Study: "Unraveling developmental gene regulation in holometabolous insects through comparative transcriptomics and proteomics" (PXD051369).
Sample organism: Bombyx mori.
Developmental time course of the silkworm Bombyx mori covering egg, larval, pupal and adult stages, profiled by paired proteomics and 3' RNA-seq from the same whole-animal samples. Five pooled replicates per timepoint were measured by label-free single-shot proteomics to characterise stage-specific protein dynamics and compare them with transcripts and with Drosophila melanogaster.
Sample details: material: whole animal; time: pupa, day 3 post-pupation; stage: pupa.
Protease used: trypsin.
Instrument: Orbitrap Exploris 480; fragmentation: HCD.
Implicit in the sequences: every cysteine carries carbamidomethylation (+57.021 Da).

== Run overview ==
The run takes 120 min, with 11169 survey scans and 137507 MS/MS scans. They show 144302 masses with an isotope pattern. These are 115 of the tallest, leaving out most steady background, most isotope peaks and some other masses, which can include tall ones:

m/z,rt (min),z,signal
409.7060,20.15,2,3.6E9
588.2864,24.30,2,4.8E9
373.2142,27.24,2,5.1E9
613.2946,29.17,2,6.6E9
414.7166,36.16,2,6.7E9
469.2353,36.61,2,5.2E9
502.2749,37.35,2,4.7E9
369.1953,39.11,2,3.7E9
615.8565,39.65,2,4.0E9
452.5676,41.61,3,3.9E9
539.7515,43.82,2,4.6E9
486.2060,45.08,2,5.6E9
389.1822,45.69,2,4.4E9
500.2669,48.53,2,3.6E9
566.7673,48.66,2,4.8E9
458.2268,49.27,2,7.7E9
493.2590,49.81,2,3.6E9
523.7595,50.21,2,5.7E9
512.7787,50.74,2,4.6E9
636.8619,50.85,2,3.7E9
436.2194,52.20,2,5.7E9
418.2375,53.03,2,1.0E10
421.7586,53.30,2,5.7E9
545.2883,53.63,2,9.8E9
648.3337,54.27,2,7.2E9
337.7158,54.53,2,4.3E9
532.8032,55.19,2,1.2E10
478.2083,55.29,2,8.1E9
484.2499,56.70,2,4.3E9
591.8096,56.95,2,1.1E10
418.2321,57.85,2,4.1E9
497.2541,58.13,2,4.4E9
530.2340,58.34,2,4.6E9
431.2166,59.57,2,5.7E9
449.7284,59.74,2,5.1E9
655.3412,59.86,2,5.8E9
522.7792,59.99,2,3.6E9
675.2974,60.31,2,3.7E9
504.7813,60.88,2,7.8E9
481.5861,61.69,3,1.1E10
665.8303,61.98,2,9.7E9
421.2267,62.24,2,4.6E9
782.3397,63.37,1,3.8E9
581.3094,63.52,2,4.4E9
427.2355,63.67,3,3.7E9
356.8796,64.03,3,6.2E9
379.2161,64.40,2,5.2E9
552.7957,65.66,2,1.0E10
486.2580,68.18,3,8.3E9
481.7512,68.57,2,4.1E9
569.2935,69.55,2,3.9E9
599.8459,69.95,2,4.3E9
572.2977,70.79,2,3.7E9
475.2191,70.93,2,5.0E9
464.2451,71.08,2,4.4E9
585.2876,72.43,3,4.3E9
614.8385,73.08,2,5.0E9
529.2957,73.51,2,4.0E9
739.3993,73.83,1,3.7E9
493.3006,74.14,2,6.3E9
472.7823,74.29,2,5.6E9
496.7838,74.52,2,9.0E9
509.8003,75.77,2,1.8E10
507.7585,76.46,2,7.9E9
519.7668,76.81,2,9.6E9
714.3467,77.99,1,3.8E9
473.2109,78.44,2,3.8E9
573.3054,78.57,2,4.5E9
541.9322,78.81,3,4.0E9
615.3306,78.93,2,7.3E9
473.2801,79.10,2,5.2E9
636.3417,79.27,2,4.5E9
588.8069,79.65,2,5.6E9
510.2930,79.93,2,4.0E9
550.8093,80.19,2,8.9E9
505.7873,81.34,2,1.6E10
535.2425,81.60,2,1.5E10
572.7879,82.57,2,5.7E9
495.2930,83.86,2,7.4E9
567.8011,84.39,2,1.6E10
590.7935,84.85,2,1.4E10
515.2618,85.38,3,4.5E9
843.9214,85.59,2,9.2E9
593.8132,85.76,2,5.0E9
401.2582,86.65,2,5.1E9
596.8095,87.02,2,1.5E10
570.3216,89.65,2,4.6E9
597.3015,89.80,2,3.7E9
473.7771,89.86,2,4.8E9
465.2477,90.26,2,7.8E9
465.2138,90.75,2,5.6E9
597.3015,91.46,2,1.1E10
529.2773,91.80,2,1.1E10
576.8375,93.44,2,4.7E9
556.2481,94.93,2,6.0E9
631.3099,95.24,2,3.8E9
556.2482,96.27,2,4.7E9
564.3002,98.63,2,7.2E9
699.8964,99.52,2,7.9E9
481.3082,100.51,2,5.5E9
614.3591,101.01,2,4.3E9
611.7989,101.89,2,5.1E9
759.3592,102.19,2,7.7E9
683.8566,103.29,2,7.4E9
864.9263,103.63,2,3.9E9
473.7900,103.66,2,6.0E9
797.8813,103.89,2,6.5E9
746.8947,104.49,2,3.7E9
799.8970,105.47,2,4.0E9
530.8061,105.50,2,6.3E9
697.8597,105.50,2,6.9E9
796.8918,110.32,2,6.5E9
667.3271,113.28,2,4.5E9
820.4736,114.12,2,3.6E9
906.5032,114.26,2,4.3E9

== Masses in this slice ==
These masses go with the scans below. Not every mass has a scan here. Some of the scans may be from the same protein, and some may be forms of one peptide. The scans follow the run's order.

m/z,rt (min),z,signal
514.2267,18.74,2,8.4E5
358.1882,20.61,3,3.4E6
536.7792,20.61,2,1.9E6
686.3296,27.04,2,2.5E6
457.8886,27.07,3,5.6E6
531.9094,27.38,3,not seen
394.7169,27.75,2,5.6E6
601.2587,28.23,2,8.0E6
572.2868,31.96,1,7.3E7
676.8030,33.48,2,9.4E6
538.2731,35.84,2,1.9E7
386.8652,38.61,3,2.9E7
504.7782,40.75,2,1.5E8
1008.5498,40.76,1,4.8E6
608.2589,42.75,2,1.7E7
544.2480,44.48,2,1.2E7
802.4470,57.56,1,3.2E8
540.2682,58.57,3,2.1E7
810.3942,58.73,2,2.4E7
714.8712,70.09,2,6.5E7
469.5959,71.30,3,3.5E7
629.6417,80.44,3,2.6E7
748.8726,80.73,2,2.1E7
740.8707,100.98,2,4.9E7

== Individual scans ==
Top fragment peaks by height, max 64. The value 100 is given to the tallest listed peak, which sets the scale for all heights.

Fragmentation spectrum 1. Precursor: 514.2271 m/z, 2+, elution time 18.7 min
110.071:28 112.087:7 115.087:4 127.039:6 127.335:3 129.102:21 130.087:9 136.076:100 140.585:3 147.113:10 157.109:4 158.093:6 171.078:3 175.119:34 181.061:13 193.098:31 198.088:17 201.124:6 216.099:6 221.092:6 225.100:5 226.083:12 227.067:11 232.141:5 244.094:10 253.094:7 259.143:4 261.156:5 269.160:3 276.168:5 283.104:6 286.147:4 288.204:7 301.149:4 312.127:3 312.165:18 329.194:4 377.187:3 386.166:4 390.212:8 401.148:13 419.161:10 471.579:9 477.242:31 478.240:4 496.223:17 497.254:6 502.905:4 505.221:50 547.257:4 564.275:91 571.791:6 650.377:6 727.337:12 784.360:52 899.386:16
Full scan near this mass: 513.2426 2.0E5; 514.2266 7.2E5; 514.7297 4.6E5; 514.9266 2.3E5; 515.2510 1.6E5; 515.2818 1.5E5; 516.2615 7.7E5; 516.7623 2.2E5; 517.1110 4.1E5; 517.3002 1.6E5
Interpretation: QDGYSSNTR (secure)
Source protein: Laminin subunit beta-2 (A0A8R1WKK3)
Peak labels:
175.119	y1
276.168	y2
390.212	y3
477.242	y4
564.275	y5
727.337	y6
784.360	y7
899.386	y8
244.094	b2
157.109	y1-H2O
158.093	y1-NH3
259.143	y2-NH3
226.083	b2-H2O
227.067	b2-NH3
283.104	b3-H2O
216.099	a2
505.221	precursor-H2O++
193.098	int. GY-CO
221.092	int. GY
112.087	imm. R-NH3
136.076	imm. Y

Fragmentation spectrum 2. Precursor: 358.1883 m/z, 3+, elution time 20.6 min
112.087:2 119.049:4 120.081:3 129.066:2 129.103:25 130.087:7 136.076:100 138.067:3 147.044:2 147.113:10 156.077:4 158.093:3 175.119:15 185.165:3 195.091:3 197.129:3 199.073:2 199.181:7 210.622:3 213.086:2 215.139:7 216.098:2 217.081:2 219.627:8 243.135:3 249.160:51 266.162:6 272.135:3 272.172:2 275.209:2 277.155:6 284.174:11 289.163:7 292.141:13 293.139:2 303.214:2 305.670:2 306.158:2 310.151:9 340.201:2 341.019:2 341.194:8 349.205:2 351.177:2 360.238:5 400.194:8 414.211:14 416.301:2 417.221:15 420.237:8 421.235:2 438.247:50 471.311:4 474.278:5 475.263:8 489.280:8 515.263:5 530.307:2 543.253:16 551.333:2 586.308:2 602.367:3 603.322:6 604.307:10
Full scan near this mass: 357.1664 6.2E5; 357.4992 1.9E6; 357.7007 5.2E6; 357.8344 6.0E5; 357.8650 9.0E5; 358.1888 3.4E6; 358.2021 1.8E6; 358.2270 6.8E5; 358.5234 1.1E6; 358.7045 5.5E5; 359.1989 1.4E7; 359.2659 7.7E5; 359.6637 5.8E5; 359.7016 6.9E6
Interpretation: ARADELQNR (secure)
Source protein: Laminin subunit beta-2 (A0A8R1WKK3)
Peak labels:
175.119	y1
289.163	y2
417.221	y3
530.307	y4
414.211	b4
543.253	b5
158.093	y1-NH3
400.194	y3-NH3
112.087	imm. R-NH3

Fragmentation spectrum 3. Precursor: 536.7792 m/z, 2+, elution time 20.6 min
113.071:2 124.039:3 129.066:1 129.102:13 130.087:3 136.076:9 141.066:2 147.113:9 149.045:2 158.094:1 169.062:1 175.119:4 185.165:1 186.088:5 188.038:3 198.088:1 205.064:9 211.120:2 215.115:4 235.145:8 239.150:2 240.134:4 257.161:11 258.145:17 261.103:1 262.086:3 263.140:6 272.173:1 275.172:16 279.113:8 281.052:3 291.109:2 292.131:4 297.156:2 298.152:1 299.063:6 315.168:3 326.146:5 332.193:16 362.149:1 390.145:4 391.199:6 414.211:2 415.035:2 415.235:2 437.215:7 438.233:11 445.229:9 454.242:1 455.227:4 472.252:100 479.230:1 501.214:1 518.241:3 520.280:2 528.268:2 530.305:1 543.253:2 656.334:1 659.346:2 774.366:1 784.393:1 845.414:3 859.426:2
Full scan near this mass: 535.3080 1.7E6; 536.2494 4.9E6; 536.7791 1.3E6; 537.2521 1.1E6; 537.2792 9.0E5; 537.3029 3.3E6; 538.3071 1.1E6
Same neutral mass as scan 2, at another charge and at about the same time. Shared peaks include that scan's b4, b5, y1 and y4.
Interpretation: ARADELQNR (probable)
Source protein: Laminin subunit beta-2 (A0A8R1WKK3)
Peak labels:
175.119	y1
530.305	y4
659.346	y5
774.366	y6
845.414	y7
414.211	b4
543.253	b5
656.334	b6
784.393	b7
158.094	y1-NH3
211.120	b2-NH3
528.268	precursor-NH3++

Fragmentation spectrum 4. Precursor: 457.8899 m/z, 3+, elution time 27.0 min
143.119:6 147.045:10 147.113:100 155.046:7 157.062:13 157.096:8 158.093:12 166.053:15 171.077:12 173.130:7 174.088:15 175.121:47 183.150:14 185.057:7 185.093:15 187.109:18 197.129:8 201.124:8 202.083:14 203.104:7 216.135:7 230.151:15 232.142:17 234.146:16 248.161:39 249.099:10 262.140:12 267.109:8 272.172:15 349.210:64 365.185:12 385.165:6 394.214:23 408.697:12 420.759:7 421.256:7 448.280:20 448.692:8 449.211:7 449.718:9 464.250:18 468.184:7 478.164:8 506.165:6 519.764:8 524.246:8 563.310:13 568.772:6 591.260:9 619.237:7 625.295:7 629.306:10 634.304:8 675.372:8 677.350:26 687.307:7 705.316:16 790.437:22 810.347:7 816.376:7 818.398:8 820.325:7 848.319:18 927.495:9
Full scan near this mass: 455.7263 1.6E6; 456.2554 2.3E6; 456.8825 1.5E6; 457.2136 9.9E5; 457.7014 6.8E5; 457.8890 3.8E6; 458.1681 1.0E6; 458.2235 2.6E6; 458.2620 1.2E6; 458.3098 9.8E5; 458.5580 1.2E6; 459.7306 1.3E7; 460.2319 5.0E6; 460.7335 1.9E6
Interpretation: NSNEHLNDVTTK (secure)
Source protein: Laminin subunit beta-2 (A0A8R1WKK3)
Peak labels:
147.113	y1
248.161	y2
349.210	y3
448.280	y4
563.310	y5
677.350	y6
790.437	y7
927.495	y8
464.250	y8++
629.306	y11++
202.083	b2
230.151	y2-H2O
519.764	y9-H2O++
185.057	b2-NH3
174.088	a2
173.130	int. VT-CO
185.093	int. TT-H2O
201.124	int. VT
203.104	int. TT
249.099	int. EH-H2O
267.109	int. EH
468.184	int. SNEH

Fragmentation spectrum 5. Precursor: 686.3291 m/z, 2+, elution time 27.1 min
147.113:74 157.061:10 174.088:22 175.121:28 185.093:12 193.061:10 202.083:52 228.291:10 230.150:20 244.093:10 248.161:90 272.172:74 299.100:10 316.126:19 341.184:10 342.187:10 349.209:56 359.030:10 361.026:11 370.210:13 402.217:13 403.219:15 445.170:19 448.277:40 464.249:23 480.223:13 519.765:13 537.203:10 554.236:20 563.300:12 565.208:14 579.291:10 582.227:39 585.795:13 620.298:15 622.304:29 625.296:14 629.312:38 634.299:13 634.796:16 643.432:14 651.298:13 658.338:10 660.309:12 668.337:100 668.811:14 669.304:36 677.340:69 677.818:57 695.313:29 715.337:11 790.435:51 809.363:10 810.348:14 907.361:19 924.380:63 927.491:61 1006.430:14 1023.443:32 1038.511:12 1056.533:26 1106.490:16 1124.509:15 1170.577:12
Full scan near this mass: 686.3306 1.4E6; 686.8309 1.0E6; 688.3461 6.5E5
Same neutral mass as scan 4, in a different charge state and at about the same time. Recurring here: that scan's y3, y4, y5, y6, y7, y8, y8++ and y11++.
Interpretation: NSNEHLNDVTTK (secure)
Source protein: Laminin subunit beta-2 (A0A8R1WKK3)
Peak labels:
147.113	y1
248.161	y2
349.209	y3
448.277	y4
563.300	y5
677.340	y6
790.435	y7
927.491	y8
464.249	y8++
1056.533	y9
1170.577	y10
585.795	y10++
629.312	y11++
202.083	b2
316.126	b3
445.170	b4
582.227	b5
695.313	b6
809.363	b7
924.380	b8
1023.443	b9
1124.509	b10
230.150	y2-H2O
519.765	y9-H2O++
620.298	y11-H2O++
299.100	b3-NH3
565.208	b5-NH3
907.361	b8-NH3
1006.430	b9-NH3
1106.490	b10-H2O
554.236	b10-NH3++
174.088	a2
677.818	precursor-NH3++
244.093	int. NE
480.223	int. HLND

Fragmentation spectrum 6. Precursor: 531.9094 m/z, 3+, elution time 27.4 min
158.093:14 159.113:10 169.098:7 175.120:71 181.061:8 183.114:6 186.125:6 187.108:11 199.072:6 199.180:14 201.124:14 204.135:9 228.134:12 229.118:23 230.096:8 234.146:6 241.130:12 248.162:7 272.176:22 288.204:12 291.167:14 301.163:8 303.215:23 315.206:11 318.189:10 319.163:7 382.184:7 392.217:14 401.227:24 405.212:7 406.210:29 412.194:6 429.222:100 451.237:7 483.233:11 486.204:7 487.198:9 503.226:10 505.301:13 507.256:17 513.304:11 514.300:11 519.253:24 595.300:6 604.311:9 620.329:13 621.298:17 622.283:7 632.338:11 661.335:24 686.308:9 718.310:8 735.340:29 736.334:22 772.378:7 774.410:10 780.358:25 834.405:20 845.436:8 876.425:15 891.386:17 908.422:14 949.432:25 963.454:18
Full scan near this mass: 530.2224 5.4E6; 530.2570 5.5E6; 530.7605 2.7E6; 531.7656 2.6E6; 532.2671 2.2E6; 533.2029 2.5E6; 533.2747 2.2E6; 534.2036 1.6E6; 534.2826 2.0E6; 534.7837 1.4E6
Interpretation: RGSQPCQCDLTGSK (secure)
Source protein: Laminin subunit beta-2 (A0A8R1WKK3)
Peak labels:
234.146	y2
291.167	y3
392.217	y4
505.301	y5
620.329	y6
780.358	y7
908.422	y8
301.163	b3
429.222	b4
686.308	b6
891.386	y8-NH3
412.194	b4-NH3
401.227	a4

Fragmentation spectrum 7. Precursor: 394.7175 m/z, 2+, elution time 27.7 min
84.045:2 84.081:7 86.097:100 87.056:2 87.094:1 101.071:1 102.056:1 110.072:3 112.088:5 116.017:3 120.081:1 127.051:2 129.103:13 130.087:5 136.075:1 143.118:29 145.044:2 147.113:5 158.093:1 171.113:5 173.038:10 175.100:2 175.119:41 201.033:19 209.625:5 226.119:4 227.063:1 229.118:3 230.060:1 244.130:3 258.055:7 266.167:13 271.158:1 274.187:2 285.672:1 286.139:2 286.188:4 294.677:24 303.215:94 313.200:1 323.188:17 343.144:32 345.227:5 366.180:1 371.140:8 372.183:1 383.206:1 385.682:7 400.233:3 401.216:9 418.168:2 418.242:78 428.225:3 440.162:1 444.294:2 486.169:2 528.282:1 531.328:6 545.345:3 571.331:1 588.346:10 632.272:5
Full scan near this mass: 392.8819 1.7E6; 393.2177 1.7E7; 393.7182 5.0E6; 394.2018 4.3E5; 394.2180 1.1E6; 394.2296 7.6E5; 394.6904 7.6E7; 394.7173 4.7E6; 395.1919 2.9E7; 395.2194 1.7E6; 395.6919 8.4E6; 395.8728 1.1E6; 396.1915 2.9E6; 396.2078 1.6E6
Interpretation: QDTVAVR (favoured)
Source protein: Laminin subunit beta-2 (A0A8R1WKK3), if the peptide is right
Peak labels:
175.119	y1
274.187	y2
345.227	y3
444.294	y4
545.345	y5
158.093	y1-NH3
227.063	b2-NH3
101.071	a1
84.045	imm. Q-NH3
112.088	imm. R-NH3

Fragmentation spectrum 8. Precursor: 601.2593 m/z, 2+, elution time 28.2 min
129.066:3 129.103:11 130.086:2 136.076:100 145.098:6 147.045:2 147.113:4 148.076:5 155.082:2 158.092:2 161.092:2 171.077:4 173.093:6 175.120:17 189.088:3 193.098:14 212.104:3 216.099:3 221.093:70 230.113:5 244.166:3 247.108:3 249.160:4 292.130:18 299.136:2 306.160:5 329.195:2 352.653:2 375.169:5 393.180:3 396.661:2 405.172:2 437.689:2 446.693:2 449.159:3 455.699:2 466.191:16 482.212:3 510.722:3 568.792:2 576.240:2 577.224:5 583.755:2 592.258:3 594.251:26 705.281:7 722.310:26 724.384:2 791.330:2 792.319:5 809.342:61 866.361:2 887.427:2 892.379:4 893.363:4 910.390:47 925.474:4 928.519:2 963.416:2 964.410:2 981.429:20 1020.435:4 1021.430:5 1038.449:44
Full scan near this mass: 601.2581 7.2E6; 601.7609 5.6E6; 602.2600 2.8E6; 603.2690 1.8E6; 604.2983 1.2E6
Interpretation: YGATSQQCMR (secure)
Source protein: Laminin subunit beta-2 (A0A8R1WKK3)
Peak labels:
175.120	y1
306.160	y2
466.191	y3
594.251	y4
722.310	y5
809.342	y6
405.172	y6++
910.390	y7
455.699	y7++
981.429	y8
1038.449	y9
221.093	b2
292.130	b3
393.180	b4
158.092	y1-NH3
576.240	y4-H2O
577.224	y4-NH3
705.281	y5-NH3
791.330	y6-H2O
792.319	y6-NH3
396.661	y6-NH3++
892.379	y7-H2O
893.363	y7-NH3
446.693	y7-H2O++
963.416	y8-H2O
482.212	y8-H2O++
1020.435	y9-H2O
1021.430	y9-NH3
510.722	y9-H2O++
375.169	b4-H2O
193.098	a2
592.258	precursor-H2O++
129.066	int. GA
145.098	int. AT-CO
155.082	int. AT-H2O
161.092	int. TS-CO
171.077	int. TS-H2O
173.093	int. AT
189.088	int. TS
212.104	int. GAT-H2O
216.099	int. SQ
230.113	int. GAT
136.076	imm. Y

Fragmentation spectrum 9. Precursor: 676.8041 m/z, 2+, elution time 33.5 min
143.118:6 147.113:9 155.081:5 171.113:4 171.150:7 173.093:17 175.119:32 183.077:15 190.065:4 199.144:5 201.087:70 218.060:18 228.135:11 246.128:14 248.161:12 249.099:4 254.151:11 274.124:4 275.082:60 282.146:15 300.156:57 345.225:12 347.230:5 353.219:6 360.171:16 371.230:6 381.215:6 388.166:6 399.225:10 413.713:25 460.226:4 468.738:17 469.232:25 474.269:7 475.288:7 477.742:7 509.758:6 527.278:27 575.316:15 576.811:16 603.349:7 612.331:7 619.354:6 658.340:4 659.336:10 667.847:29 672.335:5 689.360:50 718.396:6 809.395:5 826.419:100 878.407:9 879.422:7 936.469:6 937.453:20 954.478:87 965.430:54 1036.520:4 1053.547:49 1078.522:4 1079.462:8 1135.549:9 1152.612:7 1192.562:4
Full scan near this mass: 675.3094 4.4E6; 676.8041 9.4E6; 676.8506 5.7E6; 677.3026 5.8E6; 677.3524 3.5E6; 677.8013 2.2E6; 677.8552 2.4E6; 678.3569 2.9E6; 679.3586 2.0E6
Interpretation: CGGISCDQGAVTK (secure)
Source protein: Laminin subunit beta-2 (A0A8R1WKK3)
Peak labels:
147.113	y1
248.161	y2
347.230	y3
475.288	y5
603.349	y6
878.407	y8
965.430	y9
1078.522	y10
1135.549	y11
1192.562	y12
218.060	b2
275.082	b3
388.166	b4
190.065	a2
360.171	a4

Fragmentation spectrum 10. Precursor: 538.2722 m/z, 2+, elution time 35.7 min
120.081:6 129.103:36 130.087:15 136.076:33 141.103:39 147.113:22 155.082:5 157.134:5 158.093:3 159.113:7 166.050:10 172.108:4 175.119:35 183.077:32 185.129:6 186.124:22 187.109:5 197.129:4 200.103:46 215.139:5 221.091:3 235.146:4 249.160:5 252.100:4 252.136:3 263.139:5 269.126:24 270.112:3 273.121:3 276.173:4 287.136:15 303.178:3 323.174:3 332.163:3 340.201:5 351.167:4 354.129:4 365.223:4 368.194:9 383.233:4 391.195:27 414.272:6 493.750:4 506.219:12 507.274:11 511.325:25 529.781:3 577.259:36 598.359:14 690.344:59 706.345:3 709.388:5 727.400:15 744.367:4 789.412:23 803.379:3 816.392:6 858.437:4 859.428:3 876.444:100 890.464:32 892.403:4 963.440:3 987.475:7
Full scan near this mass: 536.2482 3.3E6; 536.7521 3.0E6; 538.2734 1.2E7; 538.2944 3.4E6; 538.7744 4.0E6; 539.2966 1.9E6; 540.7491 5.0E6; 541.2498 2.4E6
Interpretation: AQSVIADTDR (secure)
Source protein: Laminin subunit beta-2 (A0A8R1WKK3)
Peak labels:
175.119	y1
391.195	y3
506.219	y4
577.259	y5
690.344	y6
789.412	y7
876.444	y8
200.103	b2
287.136	b3
158.093	y1-NH3
273.121	y2-NH3
858.437	y8-H2O
987.475	y9-NH3
493.750	y9-H2O++
183.077	b2-NH3
269.126	b3-H2O
270.112	b3-NH3
368.194	b4-H2O
172.108	a2
157.134	int. IA-CO
159.113	int. SV-CO
185.129	int. IA
187.109	int. SV

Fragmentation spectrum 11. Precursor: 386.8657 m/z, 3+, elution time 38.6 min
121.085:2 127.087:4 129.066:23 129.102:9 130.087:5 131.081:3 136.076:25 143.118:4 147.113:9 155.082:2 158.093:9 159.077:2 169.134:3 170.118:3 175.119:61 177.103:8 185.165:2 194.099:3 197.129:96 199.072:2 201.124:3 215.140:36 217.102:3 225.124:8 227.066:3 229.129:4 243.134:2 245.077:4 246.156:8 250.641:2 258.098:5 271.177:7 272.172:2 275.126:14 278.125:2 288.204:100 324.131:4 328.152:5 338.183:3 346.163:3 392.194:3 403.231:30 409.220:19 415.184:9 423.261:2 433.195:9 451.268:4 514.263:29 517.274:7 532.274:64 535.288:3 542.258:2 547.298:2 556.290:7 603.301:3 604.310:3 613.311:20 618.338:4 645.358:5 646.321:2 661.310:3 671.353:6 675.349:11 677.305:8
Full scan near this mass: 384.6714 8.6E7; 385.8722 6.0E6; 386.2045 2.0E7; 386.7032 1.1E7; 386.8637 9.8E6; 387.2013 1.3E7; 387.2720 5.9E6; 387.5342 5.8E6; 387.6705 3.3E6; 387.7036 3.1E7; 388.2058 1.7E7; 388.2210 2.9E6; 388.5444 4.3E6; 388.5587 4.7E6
Interpretation: HHASIGFYAR (secure)
Source protein: Laminin subunit beta-2 (A0A8R1WKK3)
Peak labels:
175.119	y1
246.156	y2
409.220	y3
556.290	y4
613.311	y5
275.126	b2
346.163	b3
433.195	b4
217.102	b4++
603.301	b6
158.093	y1-NH3
229.129	y2-NH3
392.194	y3-NH3
328.152	b3-H2O
415.184	b4-H2O
136.076	imm. Y

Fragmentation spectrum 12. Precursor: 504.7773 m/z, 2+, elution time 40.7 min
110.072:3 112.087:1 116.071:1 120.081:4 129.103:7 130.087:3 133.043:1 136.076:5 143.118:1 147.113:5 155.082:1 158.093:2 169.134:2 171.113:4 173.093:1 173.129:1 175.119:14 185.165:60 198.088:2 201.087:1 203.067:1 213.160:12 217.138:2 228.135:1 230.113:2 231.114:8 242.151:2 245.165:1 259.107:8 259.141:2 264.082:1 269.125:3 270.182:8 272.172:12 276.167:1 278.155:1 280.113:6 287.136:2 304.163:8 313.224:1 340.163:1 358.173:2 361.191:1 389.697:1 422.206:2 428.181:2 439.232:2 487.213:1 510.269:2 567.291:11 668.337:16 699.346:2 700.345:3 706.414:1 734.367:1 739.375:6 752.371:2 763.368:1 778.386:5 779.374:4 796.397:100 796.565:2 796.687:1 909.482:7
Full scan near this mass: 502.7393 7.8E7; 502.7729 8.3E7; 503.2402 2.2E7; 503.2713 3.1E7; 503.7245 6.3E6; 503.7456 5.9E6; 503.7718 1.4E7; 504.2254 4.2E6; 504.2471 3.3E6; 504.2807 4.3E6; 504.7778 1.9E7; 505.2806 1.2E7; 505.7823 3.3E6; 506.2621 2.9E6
Interpretation: VIGATGAYTR (secure)
Source protein: Laminin subunit beta-2 (A0A8R1WKK3)
Peak labels:
175.119	y1
276.167	y2
439.232	y3
510.269	y4
567.291	y5
668.337	y6
739.375	y7
796.397	y8
909.482	y9
213.160	b2
270.182	b3
158.093	y1-NH3
259.141	y2-NH3
422.206	y3-NH3
778.386	y8-H2O
779.374	y8-NH3
389.697	y8-H2O++
185.165	a2
143.118	int. IG-CO
155.082	int. AT-H2O
171.113	int. IG
173.093	int. AT
230.113	int. GAT
242.151	int. IGA
287.136	int. GATG
112.087	imm. R-NH3
136.076	imm. Y

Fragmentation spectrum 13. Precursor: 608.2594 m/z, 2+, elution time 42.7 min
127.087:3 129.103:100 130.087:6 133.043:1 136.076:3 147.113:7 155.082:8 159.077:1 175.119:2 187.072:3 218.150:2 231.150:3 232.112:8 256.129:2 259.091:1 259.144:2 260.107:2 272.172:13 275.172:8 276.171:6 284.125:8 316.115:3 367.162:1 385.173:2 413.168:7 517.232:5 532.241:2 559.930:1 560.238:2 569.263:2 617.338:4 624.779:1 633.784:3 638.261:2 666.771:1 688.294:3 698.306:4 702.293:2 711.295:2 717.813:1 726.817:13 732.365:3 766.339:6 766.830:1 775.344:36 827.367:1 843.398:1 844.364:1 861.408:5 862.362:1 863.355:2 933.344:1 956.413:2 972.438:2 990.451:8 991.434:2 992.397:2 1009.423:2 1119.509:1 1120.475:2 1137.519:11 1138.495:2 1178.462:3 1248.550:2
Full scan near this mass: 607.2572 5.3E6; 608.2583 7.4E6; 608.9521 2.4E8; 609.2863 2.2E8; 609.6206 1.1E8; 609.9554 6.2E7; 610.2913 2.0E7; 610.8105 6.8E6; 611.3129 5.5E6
Interpretation: CVEGYYGDPR (probable)
Source protein: Laminin subunit beta-2 (A0A8R1WKK3)
Peak labels:
175.119	y1
272.172	y2
827.367	y7
956.413	y8
260.107	b2
133.043	a1
232.112	a2
136.076	imm. Y
Further peaks fit a co-eluting peptide: FKPGEEFEEDRADGAK (3+, m/z 608.95): y1 147.113, y2 218.150, y3 275.172, b2 276.171, y6 617.338, y7 732.365, y8 861.408, y9 990.451, y10 1137.519

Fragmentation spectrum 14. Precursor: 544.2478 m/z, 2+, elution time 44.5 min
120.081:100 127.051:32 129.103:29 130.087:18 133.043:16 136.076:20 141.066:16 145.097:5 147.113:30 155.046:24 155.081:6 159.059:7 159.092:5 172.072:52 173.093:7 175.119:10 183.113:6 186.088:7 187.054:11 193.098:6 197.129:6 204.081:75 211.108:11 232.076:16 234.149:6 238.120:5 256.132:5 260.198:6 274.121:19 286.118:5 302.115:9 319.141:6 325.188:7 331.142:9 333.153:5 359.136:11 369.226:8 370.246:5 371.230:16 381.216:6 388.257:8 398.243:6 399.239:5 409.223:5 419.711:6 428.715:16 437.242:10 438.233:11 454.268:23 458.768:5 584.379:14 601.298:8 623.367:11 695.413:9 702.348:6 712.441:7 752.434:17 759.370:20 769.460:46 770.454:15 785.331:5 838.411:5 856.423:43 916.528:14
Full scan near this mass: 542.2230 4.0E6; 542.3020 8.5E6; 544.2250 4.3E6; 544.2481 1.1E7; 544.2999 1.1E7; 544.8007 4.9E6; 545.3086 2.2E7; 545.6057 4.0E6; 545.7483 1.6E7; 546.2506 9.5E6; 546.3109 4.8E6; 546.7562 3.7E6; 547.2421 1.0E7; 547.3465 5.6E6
Interpretation: CAPGTYGFSK (secure)
Source protein: Laminin subunit beta-2 (A0A8R1WKK3)
Peak labels:
147.113	y1
381.216	y3
438.233	y4
601.298	y5
702.348	y6
759.370	y7
856.423	y8
428.715	y8++
232.076	b2
129.103	y1-H2O
130.087	y1-NH3
838.411	y8-H2O
419.711	y8-H2O++
133.043	a1
204.081	a2
155.081	int. PG
238.120	int. PGT-H2O
256.132	int. PGT
120.081	imm. F
136.076	imm. Y

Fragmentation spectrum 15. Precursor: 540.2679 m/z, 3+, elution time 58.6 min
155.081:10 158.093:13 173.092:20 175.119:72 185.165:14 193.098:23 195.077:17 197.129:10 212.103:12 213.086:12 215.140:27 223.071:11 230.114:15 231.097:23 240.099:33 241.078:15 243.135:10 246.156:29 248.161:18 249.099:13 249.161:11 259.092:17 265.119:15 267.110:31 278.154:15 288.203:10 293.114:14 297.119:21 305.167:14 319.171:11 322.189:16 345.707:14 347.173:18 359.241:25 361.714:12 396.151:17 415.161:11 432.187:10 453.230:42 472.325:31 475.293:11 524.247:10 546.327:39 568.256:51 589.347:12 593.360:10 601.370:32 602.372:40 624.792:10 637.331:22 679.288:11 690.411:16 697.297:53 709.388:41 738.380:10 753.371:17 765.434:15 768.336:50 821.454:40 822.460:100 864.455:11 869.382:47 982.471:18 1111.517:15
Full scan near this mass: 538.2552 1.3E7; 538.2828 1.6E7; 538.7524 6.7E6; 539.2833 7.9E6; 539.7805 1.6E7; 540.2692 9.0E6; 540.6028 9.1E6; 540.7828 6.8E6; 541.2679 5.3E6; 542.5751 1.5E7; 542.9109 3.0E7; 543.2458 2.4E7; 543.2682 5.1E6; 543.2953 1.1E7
Interpretation: IKEHELTAEDMFR (secure)
Source protein: Laminin subunit beta-2 (A0A8R1WKK3)
Peak labels:
175.119	y1
322.189	y2
453.230	y3
568.256	y4
697.297	y5
768.336	y6
869.382	y7
982.471	y8
1111.517	y9
624.792	y10++
637.331	b5
319.171	b5++
158.093	y1-NH3
679.288	y5-H2O
396.151	int. EHE
524.247	int. KEHE

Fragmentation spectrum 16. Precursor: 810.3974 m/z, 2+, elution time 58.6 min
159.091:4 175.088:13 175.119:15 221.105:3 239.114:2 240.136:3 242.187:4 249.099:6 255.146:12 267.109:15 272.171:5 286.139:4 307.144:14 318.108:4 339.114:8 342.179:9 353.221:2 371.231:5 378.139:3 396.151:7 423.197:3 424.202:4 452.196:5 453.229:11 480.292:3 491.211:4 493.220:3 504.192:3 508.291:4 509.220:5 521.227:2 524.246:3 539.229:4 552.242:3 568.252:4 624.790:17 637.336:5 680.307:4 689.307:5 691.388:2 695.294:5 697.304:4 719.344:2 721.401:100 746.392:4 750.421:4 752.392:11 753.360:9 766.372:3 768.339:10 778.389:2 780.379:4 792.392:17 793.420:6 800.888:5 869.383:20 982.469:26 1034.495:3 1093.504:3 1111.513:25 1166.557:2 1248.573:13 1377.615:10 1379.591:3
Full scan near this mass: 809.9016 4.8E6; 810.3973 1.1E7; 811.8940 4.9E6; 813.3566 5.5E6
Interpretation: IKEHELTAEDMFR with an M+1 precursor (secure)
Source protein: Laminin subunit beta-2 (A0A8R1WKK3)
Peak labels:
175.119	y1
453.229	y3
568.252	y4
697.304	y5
768.339	y6
869.383	y7
982.469	y8
1111.513	y9
1248.573	y10
624.790	y10++
1377.615	y11
689.307	y11++
753.360	y12++
242.187	b2
371.231	b3
508.291	b4
637.336	b5
750.421	b6
1093.504	y9-H2O
680.307	y11-H2O++
353.221	b3-H2O
480.292	a4
800.888	precursor-H2O++
396.151	int. EHE
524.246	int. KEHE

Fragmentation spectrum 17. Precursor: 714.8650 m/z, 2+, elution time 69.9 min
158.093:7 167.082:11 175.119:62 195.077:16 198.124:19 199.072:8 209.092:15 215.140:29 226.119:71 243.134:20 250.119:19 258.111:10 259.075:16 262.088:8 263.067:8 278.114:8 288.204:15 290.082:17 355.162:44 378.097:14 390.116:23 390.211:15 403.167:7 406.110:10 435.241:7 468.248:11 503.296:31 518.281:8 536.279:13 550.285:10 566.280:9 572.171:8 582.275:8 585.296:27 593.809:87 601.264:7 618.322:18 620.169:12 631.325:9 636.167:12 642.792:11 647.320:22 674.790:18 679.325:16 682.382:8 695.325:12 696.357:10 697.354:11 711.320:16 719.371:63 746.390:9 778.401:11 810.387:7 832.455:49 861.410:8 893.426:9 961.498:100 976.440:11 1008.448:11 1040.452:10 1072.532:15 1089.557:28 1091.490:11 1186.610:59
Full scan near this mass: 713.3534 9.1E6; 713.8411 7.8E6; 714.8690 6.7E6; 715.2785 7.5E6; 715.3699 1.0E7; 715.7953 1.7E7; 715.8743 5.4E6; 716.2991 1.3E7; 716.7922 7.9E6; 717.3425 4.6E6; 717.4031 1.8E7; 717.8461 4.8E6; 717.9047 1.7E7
Interpretation: IEPQEITDLSQR (probable)
Source protein: Laminin subunit beta-2 (A0A8R1WKK3)
Peak labels:
175.119	y1
390.211	y3
503.296	y4
618.322	y5
719.371	y6
832.455	y7
961.498	y8
1089.557	y9
1186.610	y10
593.809	y10++
243.134	b2
468.248	b4
158.093	y1-NH3
1072.532	y9-NH3
536.279	y9-H2O++
585.296	y10-NH3++
215.140	a2
198.124	int. PQ-CO
226.119	int. PQ
258.111	int. QE
355.162	int. EPQ
Further peaks fit a co-eluting peptide: QM[Oxidation]M[Oxidation]DDVEMMIR (2+, m/z 715.79): y2 288.204, y4 550.285, y5 679.325, y6 778.401, y7 893.426, y8 1008.448

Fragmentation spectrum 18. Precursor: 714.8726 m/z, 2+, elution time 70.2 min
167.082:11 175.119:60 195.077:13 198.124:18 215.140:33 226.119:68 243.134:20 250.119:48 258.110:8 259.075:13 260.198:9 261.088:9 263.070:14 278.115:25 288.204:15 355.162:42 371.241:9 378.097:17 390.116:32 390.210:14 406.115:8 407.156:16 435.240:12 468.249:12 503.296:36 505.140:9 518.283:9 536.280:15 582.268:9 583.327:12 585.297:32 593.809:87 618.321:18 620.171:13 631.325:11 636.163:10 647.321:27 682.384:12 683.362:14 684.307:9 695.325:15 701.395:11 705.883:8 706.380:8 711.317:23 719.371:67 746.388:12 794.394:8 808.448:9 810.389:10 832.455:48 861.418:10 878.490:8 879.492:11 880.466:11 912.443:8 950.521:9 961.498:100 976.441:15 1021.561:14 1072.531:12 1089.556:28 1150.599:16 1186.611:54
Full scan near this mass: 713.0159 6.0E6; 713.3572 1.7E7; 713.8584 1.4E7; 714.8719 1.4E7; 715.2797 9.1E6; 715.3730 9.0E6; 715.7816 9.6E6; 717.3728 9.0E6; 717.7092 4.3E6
The same precursor as scan 17 and at about the same time. The peaks in common include scan 17's y4, y5, y6, y7, y8, y9, y10 and y10++.
Interpretation: IEPQEITDLSQR (secure)
Source protein: Laminin subunit beta-2 (A0A8R1WKK3)
Peak labels:
175.119	y1
390.210	y3
503.296	y4
618.321	y5
719.371	y6
832.455	y7
961.498	y8
1089.556	y9
1186.611	y10
593.809	y10++
243.134	b2
468.249	b4
1072.531	y9-NH3
536.280	y9-H2O++
585.297	y10-NH3++
794.394	b7-NH3
215.140	a2
198.124	int. PQ-CO
226.119	int. PQ
258.110	int. QE
355.162	int. EPQ

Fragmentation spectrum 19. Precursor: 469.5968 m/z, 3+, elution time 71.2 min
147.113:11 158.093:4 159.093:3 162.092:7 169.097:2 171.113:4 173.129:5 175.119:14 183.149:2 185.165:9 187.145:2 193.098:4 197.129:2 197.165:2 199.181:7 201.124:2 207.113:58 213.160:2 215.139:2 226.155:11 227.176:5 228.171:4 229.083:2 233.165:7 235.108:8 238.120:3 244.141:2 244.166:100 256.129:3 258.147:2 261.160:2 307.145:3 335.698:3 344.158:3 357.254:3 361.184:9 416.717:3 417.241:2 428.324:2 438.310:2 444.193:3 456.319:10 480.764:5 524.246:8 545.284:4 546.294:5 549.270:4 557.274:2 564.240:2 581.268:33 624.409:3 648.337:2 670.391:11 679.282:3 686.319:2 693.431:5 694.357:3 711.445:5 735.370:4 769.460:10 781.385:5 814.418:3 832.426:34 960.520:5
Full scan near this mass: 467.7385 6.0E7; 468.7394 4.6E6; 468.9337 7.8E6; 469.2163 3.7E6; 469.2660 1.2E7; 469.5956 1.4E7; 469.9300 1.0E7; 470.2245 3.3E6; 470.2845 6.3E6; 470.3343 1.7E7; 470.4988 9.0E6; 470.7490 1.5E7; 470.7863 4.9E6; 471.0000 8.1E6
Interpretation: SFLVKPSVCLEK (secure)
Source protein: Laminin subunit beta-2 (A0A8R1WKK3)
Peak labels:
147.113	y1
549.270	y4
648.337	y5
735.370	y6
832.426	y7
416.717	y7++
960.520	y8
480.764	y8++
235.108	b2
258.147	y2-H2O
814.418	y7-H2O
207.113	a2
438.310	int. LVKP
444.193	int. PSVC
557.274	int. PSVCL
686.319	int. PSVCLE
Further peaks fit a co-eluting peptide: KLTIPASLGYGER (3+, m/z 468.93): y1 175.119, y3 361.184, b4 456.319, y4 524.246, y5 581.268, b6 624.409, y6 694.357, b7 711.445, y7 781.385

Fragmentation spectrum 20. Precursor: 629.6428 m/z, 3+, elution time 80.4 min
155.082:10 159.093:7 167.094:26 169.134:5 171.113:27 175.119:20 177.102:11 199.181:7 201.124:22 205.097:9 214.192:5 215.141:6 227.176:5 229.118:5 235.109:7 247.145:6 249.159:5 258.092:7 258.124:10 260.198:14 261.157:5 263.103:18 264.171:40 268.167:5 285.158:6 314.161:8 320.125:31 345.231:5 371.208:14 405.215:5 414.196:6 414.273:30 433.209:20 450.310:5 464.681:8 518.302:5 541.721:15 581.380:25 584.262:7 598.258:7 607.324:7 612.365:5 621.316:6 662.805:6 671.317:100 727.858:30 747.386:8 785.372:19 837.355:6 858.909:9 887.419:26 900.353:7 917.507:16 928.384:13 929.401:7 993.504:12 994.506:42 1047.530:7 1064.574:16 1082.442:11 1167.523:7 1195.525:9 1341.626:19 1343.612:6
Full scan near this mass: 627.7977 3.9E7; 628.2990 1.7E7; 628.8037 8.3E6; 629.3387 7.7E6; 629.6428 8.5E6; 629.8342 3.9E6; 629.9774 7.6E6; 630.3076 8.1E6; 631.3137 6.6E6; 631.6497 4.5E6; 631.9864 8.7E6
Interpretation: LGFDIPCRPCPCPGIK (probable)
Source protein: Laminin subunit beta-2 (A0A8R1WKK3)
Peak labels:
260.198	y2
414.273	y4
1341.626	y11
671.317	y11++
727.858	y12++
785.372	y13++
858.909	y14++
887.419	y15++
171.113	b2
433.209	b4
662.805	y11-NH3++
405.215	a4
268.167	int. PGI
320.125	int. GFD
414.196	int. PCR

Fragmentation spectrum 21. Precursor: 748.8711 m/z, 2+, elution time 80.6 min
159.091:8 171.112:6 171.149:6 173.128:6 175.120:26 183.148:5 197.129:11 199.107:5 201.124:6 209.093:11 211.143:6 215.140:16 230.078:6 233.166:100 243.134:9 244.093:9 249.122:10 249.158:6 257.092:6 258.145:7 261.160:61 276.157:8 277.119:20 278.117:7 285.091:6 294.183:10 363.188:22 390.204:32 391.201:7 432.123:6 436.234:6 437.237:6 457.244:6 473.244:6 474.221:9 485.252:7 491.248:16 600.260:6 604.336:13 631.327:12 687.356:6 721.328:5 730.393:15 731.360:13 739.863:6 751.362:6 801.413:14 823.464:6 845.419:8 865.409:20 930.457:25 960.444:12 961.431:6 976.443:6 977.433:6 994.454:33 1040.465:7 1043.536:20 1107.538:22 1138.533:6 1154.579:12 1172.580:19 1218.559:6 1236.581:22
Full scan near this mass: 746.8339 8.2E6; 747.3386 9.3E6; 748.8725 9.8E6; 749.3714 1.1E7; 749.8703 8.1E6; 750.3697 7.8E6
Interpretation: LFEIENM[Oxidation]LQSEK (secure)
Source protein: Laminin subunit beta-2 (A0A8R1WKK3)
Peak labels:
276.157	y2
363.188	y3
491.248	y4
604.336	y5
751.362	y6
865.409	y7
994.454	y8
1107.538	y9
1236.581	y10
261.160	b2
390.204	b3
258.145	y2-H2O
474.221	y4-NH3
801.413	y7-CH4SO
930.457	y8-CH4SO
976.443	y8-H2O
977.433	y8-NH3
1043.536	y9-CH4SO
1172.580	y10-CH4SO
1218.559	y10-H2O
233.166	a2
739.863	precursor-H2O++
215.140	int. EI-CO
243.134	int. EI
244.093	int. EN
249.122	int. FE-CO
277.119	int. FE

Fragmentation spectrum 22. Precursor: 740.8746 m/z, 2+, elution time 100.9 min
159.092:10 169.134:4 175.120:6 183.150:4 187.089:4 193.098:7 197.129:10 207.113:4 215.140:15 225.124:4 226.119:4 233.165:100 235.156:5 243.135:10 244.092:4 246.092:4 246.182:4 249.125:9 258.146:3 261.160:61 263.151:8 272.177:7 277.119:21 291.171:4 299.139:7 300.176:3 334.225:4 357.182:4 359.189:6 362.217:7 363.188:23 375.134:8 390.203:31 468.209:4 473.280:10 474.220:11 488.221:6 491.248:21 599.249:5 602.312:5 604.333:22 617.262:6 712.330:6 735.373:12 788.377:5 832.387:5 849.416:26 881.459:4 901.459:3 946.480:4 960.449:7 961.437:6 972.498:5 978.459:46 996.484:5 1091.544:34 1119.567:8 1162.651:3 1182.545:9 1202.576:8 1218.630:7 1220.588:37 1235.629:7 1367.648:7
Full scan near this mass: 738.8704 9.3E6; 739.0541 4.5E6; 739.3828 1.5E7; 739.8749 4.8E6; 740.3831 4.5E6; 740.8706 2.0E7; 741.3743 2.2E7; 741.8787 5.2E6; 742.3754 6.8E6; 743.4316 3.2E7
Compared with scan 21, this peptide measures about 15.99 Da lighter. Shared peaks include that scan's b2, b3, y3, y4 and y5. Shifted by that mass: that scan's y6 to 735.373, y7 to 849.416, y8 to 978.459, y9 to 1091.544, y10 to 1220.588.
Interpretation: LFEIENMLQSEK (secure)
Source protein: Laminin subunit beta-2 (A0A8R1WKK3)
Peak labels:
363.188	y3
491.248	y4
604.333	y5
735.373	y6
849.416	y7
978.459	y8
1091.544	y9
1220.588	y10
1367.648	y11
261.160	b2
390.203	b3
258.146	y2-H2O
474.220	y4-NH3
359.189	y6-H2O++
832.387	y7-NH3
960.449	y8-H2O
961.437	y8-NH3
1202.576	y10-H2O
972.498	b8-H2O
233.165	a2
215.140	int. EI-CO
225.124	int. EI-H2O
243.135	int. EI
244.092	int. EN
246.092	int. NM
249.125	int. FE-CO
277.119	int. FE
375.134	int. ENM
488.221	int. IENM

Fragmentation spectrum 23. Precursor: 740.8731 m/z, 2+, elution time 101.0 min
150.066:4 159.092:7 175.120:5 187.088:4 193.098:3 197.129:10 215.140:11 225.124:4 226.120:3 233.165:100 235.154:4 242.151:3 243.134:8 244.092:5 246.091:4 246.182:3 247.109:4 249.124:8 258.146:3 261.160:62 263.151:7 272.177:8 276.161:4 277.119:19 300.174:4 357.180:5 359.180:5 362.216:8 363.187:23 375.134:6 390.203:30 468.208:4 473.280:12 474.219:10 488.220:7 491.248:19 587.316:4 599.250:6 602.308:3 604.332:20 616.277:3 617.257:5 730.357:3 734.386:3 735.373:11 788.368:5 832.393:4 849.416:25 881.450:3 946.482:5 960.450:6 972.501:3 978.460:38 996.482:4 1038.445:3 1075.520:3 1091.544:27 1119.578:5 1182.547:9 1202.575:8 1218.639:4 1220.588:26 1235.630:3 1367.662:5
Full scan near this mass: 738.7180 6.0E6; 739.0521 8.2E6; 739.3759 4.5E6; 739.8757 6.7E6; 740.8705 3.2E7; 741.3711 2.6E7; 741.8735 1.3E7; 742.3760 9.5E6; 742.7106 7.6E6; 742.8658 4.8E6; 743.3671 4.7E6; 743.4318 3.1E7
The same precursor as scan 22 and at about the same time. Recurring here: scan 22's y4, y5, y6, y7, y8, y9, y10 and y11.
Interpretation: LFEIENMLQSEK (secure)
Source protein: Laminin subunit beta-2 (A0A8R1WKK3)
Peak labels:
363.187	y3
491.248	y4
604.332	y5
735.373	y6
849.416	y7
978.460	y8
1091.544	y9
1220.588	y10
1367.662	y11
261.160	b2
390.203	b3
258.146	y2-H2O
474.219	y4-NH3
832.393	y7-NH3
960.450	y8-H2O
1202.575	y10-H2O
233.165	a2
215.140	int. EI-CO
225.124	int. EI-H2O
242.151	int. LQ
243.134	int. EI
244.092	int. EN
246.091	int. NM
249.124	int. FE-CO
277.119	int. FE
357.180	int. IEN
375.134	int. ENM
488.220	int. IENM

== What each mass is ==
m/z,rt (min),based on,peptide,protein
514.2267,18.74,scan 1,QDGYSSNTR,Laminin subunit beta-2 (A0A8R1WKK3)
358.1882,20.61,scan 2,ARADELQNR,Laminin subunit beta-2 (A0A8R1WKK3)
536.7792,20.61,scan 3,ARADELQNR,Laminin subunit beta-2 (A0A8R1WKK3)
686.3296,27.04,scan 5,NSNEHLNDVTTK,Laminin subunit beta-2 (A0A8R1WKK3)
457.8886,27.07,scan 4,NSNEHLNDVTTK,Laminin subunit beta-2 (A0A8R1WKK3)
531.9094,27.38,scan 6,RGSQPCQCDLTGSK,Laminin subunit beta-2 (A0A8R1WKK3)
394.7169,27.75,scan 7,QDTVAVR (uncertain),"Laminin subunit beta-2 (A0A8R1WKK3), if the peptide is right"
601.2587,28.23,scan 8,YGATSQQCMR,Laminin subunit beta-2 (A0A8R1WKK3)
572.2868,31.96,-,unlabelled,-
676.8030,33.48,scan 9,CGGISCDQGAVTK,Laminin subunit beta-2 (A0A8R1WKK3)
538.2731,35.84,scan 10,AQSVIADTDR,Laminin subunit beta-2 (A0A8R1WKK3)
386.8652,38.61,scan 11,HHASIGFYAR,Laminin subunit beta-2 (A0A8R1WKK3)
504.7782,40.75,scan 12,VIGATGAYTR,Laminin subunit beta-2 (A0A8R1WKK3)
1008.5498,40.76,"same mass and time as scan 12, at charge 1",VIGATGAYTR,Laminin subunit beta-2 (A0A8R1WKK3)
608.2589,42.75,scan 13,CVEGYYGDPR,Laminin subunit beta-2 (A0A8R1WKK3)
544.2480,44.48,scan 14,CAPGTYGFSK,Laminin subunit beta-2 (A0A8R1WKK3)
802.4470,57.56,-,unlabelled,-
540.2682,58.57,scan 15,IKEHELTAEDMFR,Laminin subunit beta-2 (A0A8R1WKK3)
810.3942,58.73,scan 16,IKEHELTAEDMFR with an M+1 precursor,Laminin subunit beta-2 (A0A8R1WKK3)
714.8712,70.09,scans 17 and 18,IEPQEITDLSQR,Laminin subunit beta-2 (A0A8R1WKK3)
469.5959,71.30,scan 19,SFLVKPSVCLEK,Laminin subunit beta-2 (A0A8R1WKK3)
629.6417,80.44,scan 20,LGFDIPCRPCPCPGIK,Laminin subunit beta-2 (A0A8R1WKK3)
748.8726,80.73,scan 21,LFEIENM[Oxidation]LQSEK,Laminin subunit beta-2 (A0A8R1WKK3)
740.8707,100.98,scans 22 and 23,LFEIENMLQSEK,Laminin subunit beta-2 (A0A8R1WKK3)

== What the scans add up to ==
- Scans 1, 2, 3, 4, 5, 6, 8, 9, 10, 11, 12, 13, 14, 15, 16, 17, 18, 19, 20, 21, 22 and 23: 16 peptides of Laminin subunit beta-2 (A0A8R1WKK3). These scans cover residues 678-689, 702-710, 765-788, 813-822, 905-930, 1139-1148, 1211-1220, 1229-1240, 1269-1280, 1341-1350, 1417-1429, 1444-1456, 1470-1478 and 1528-1539 of its 1779 residues. Scan 7 may belong here too.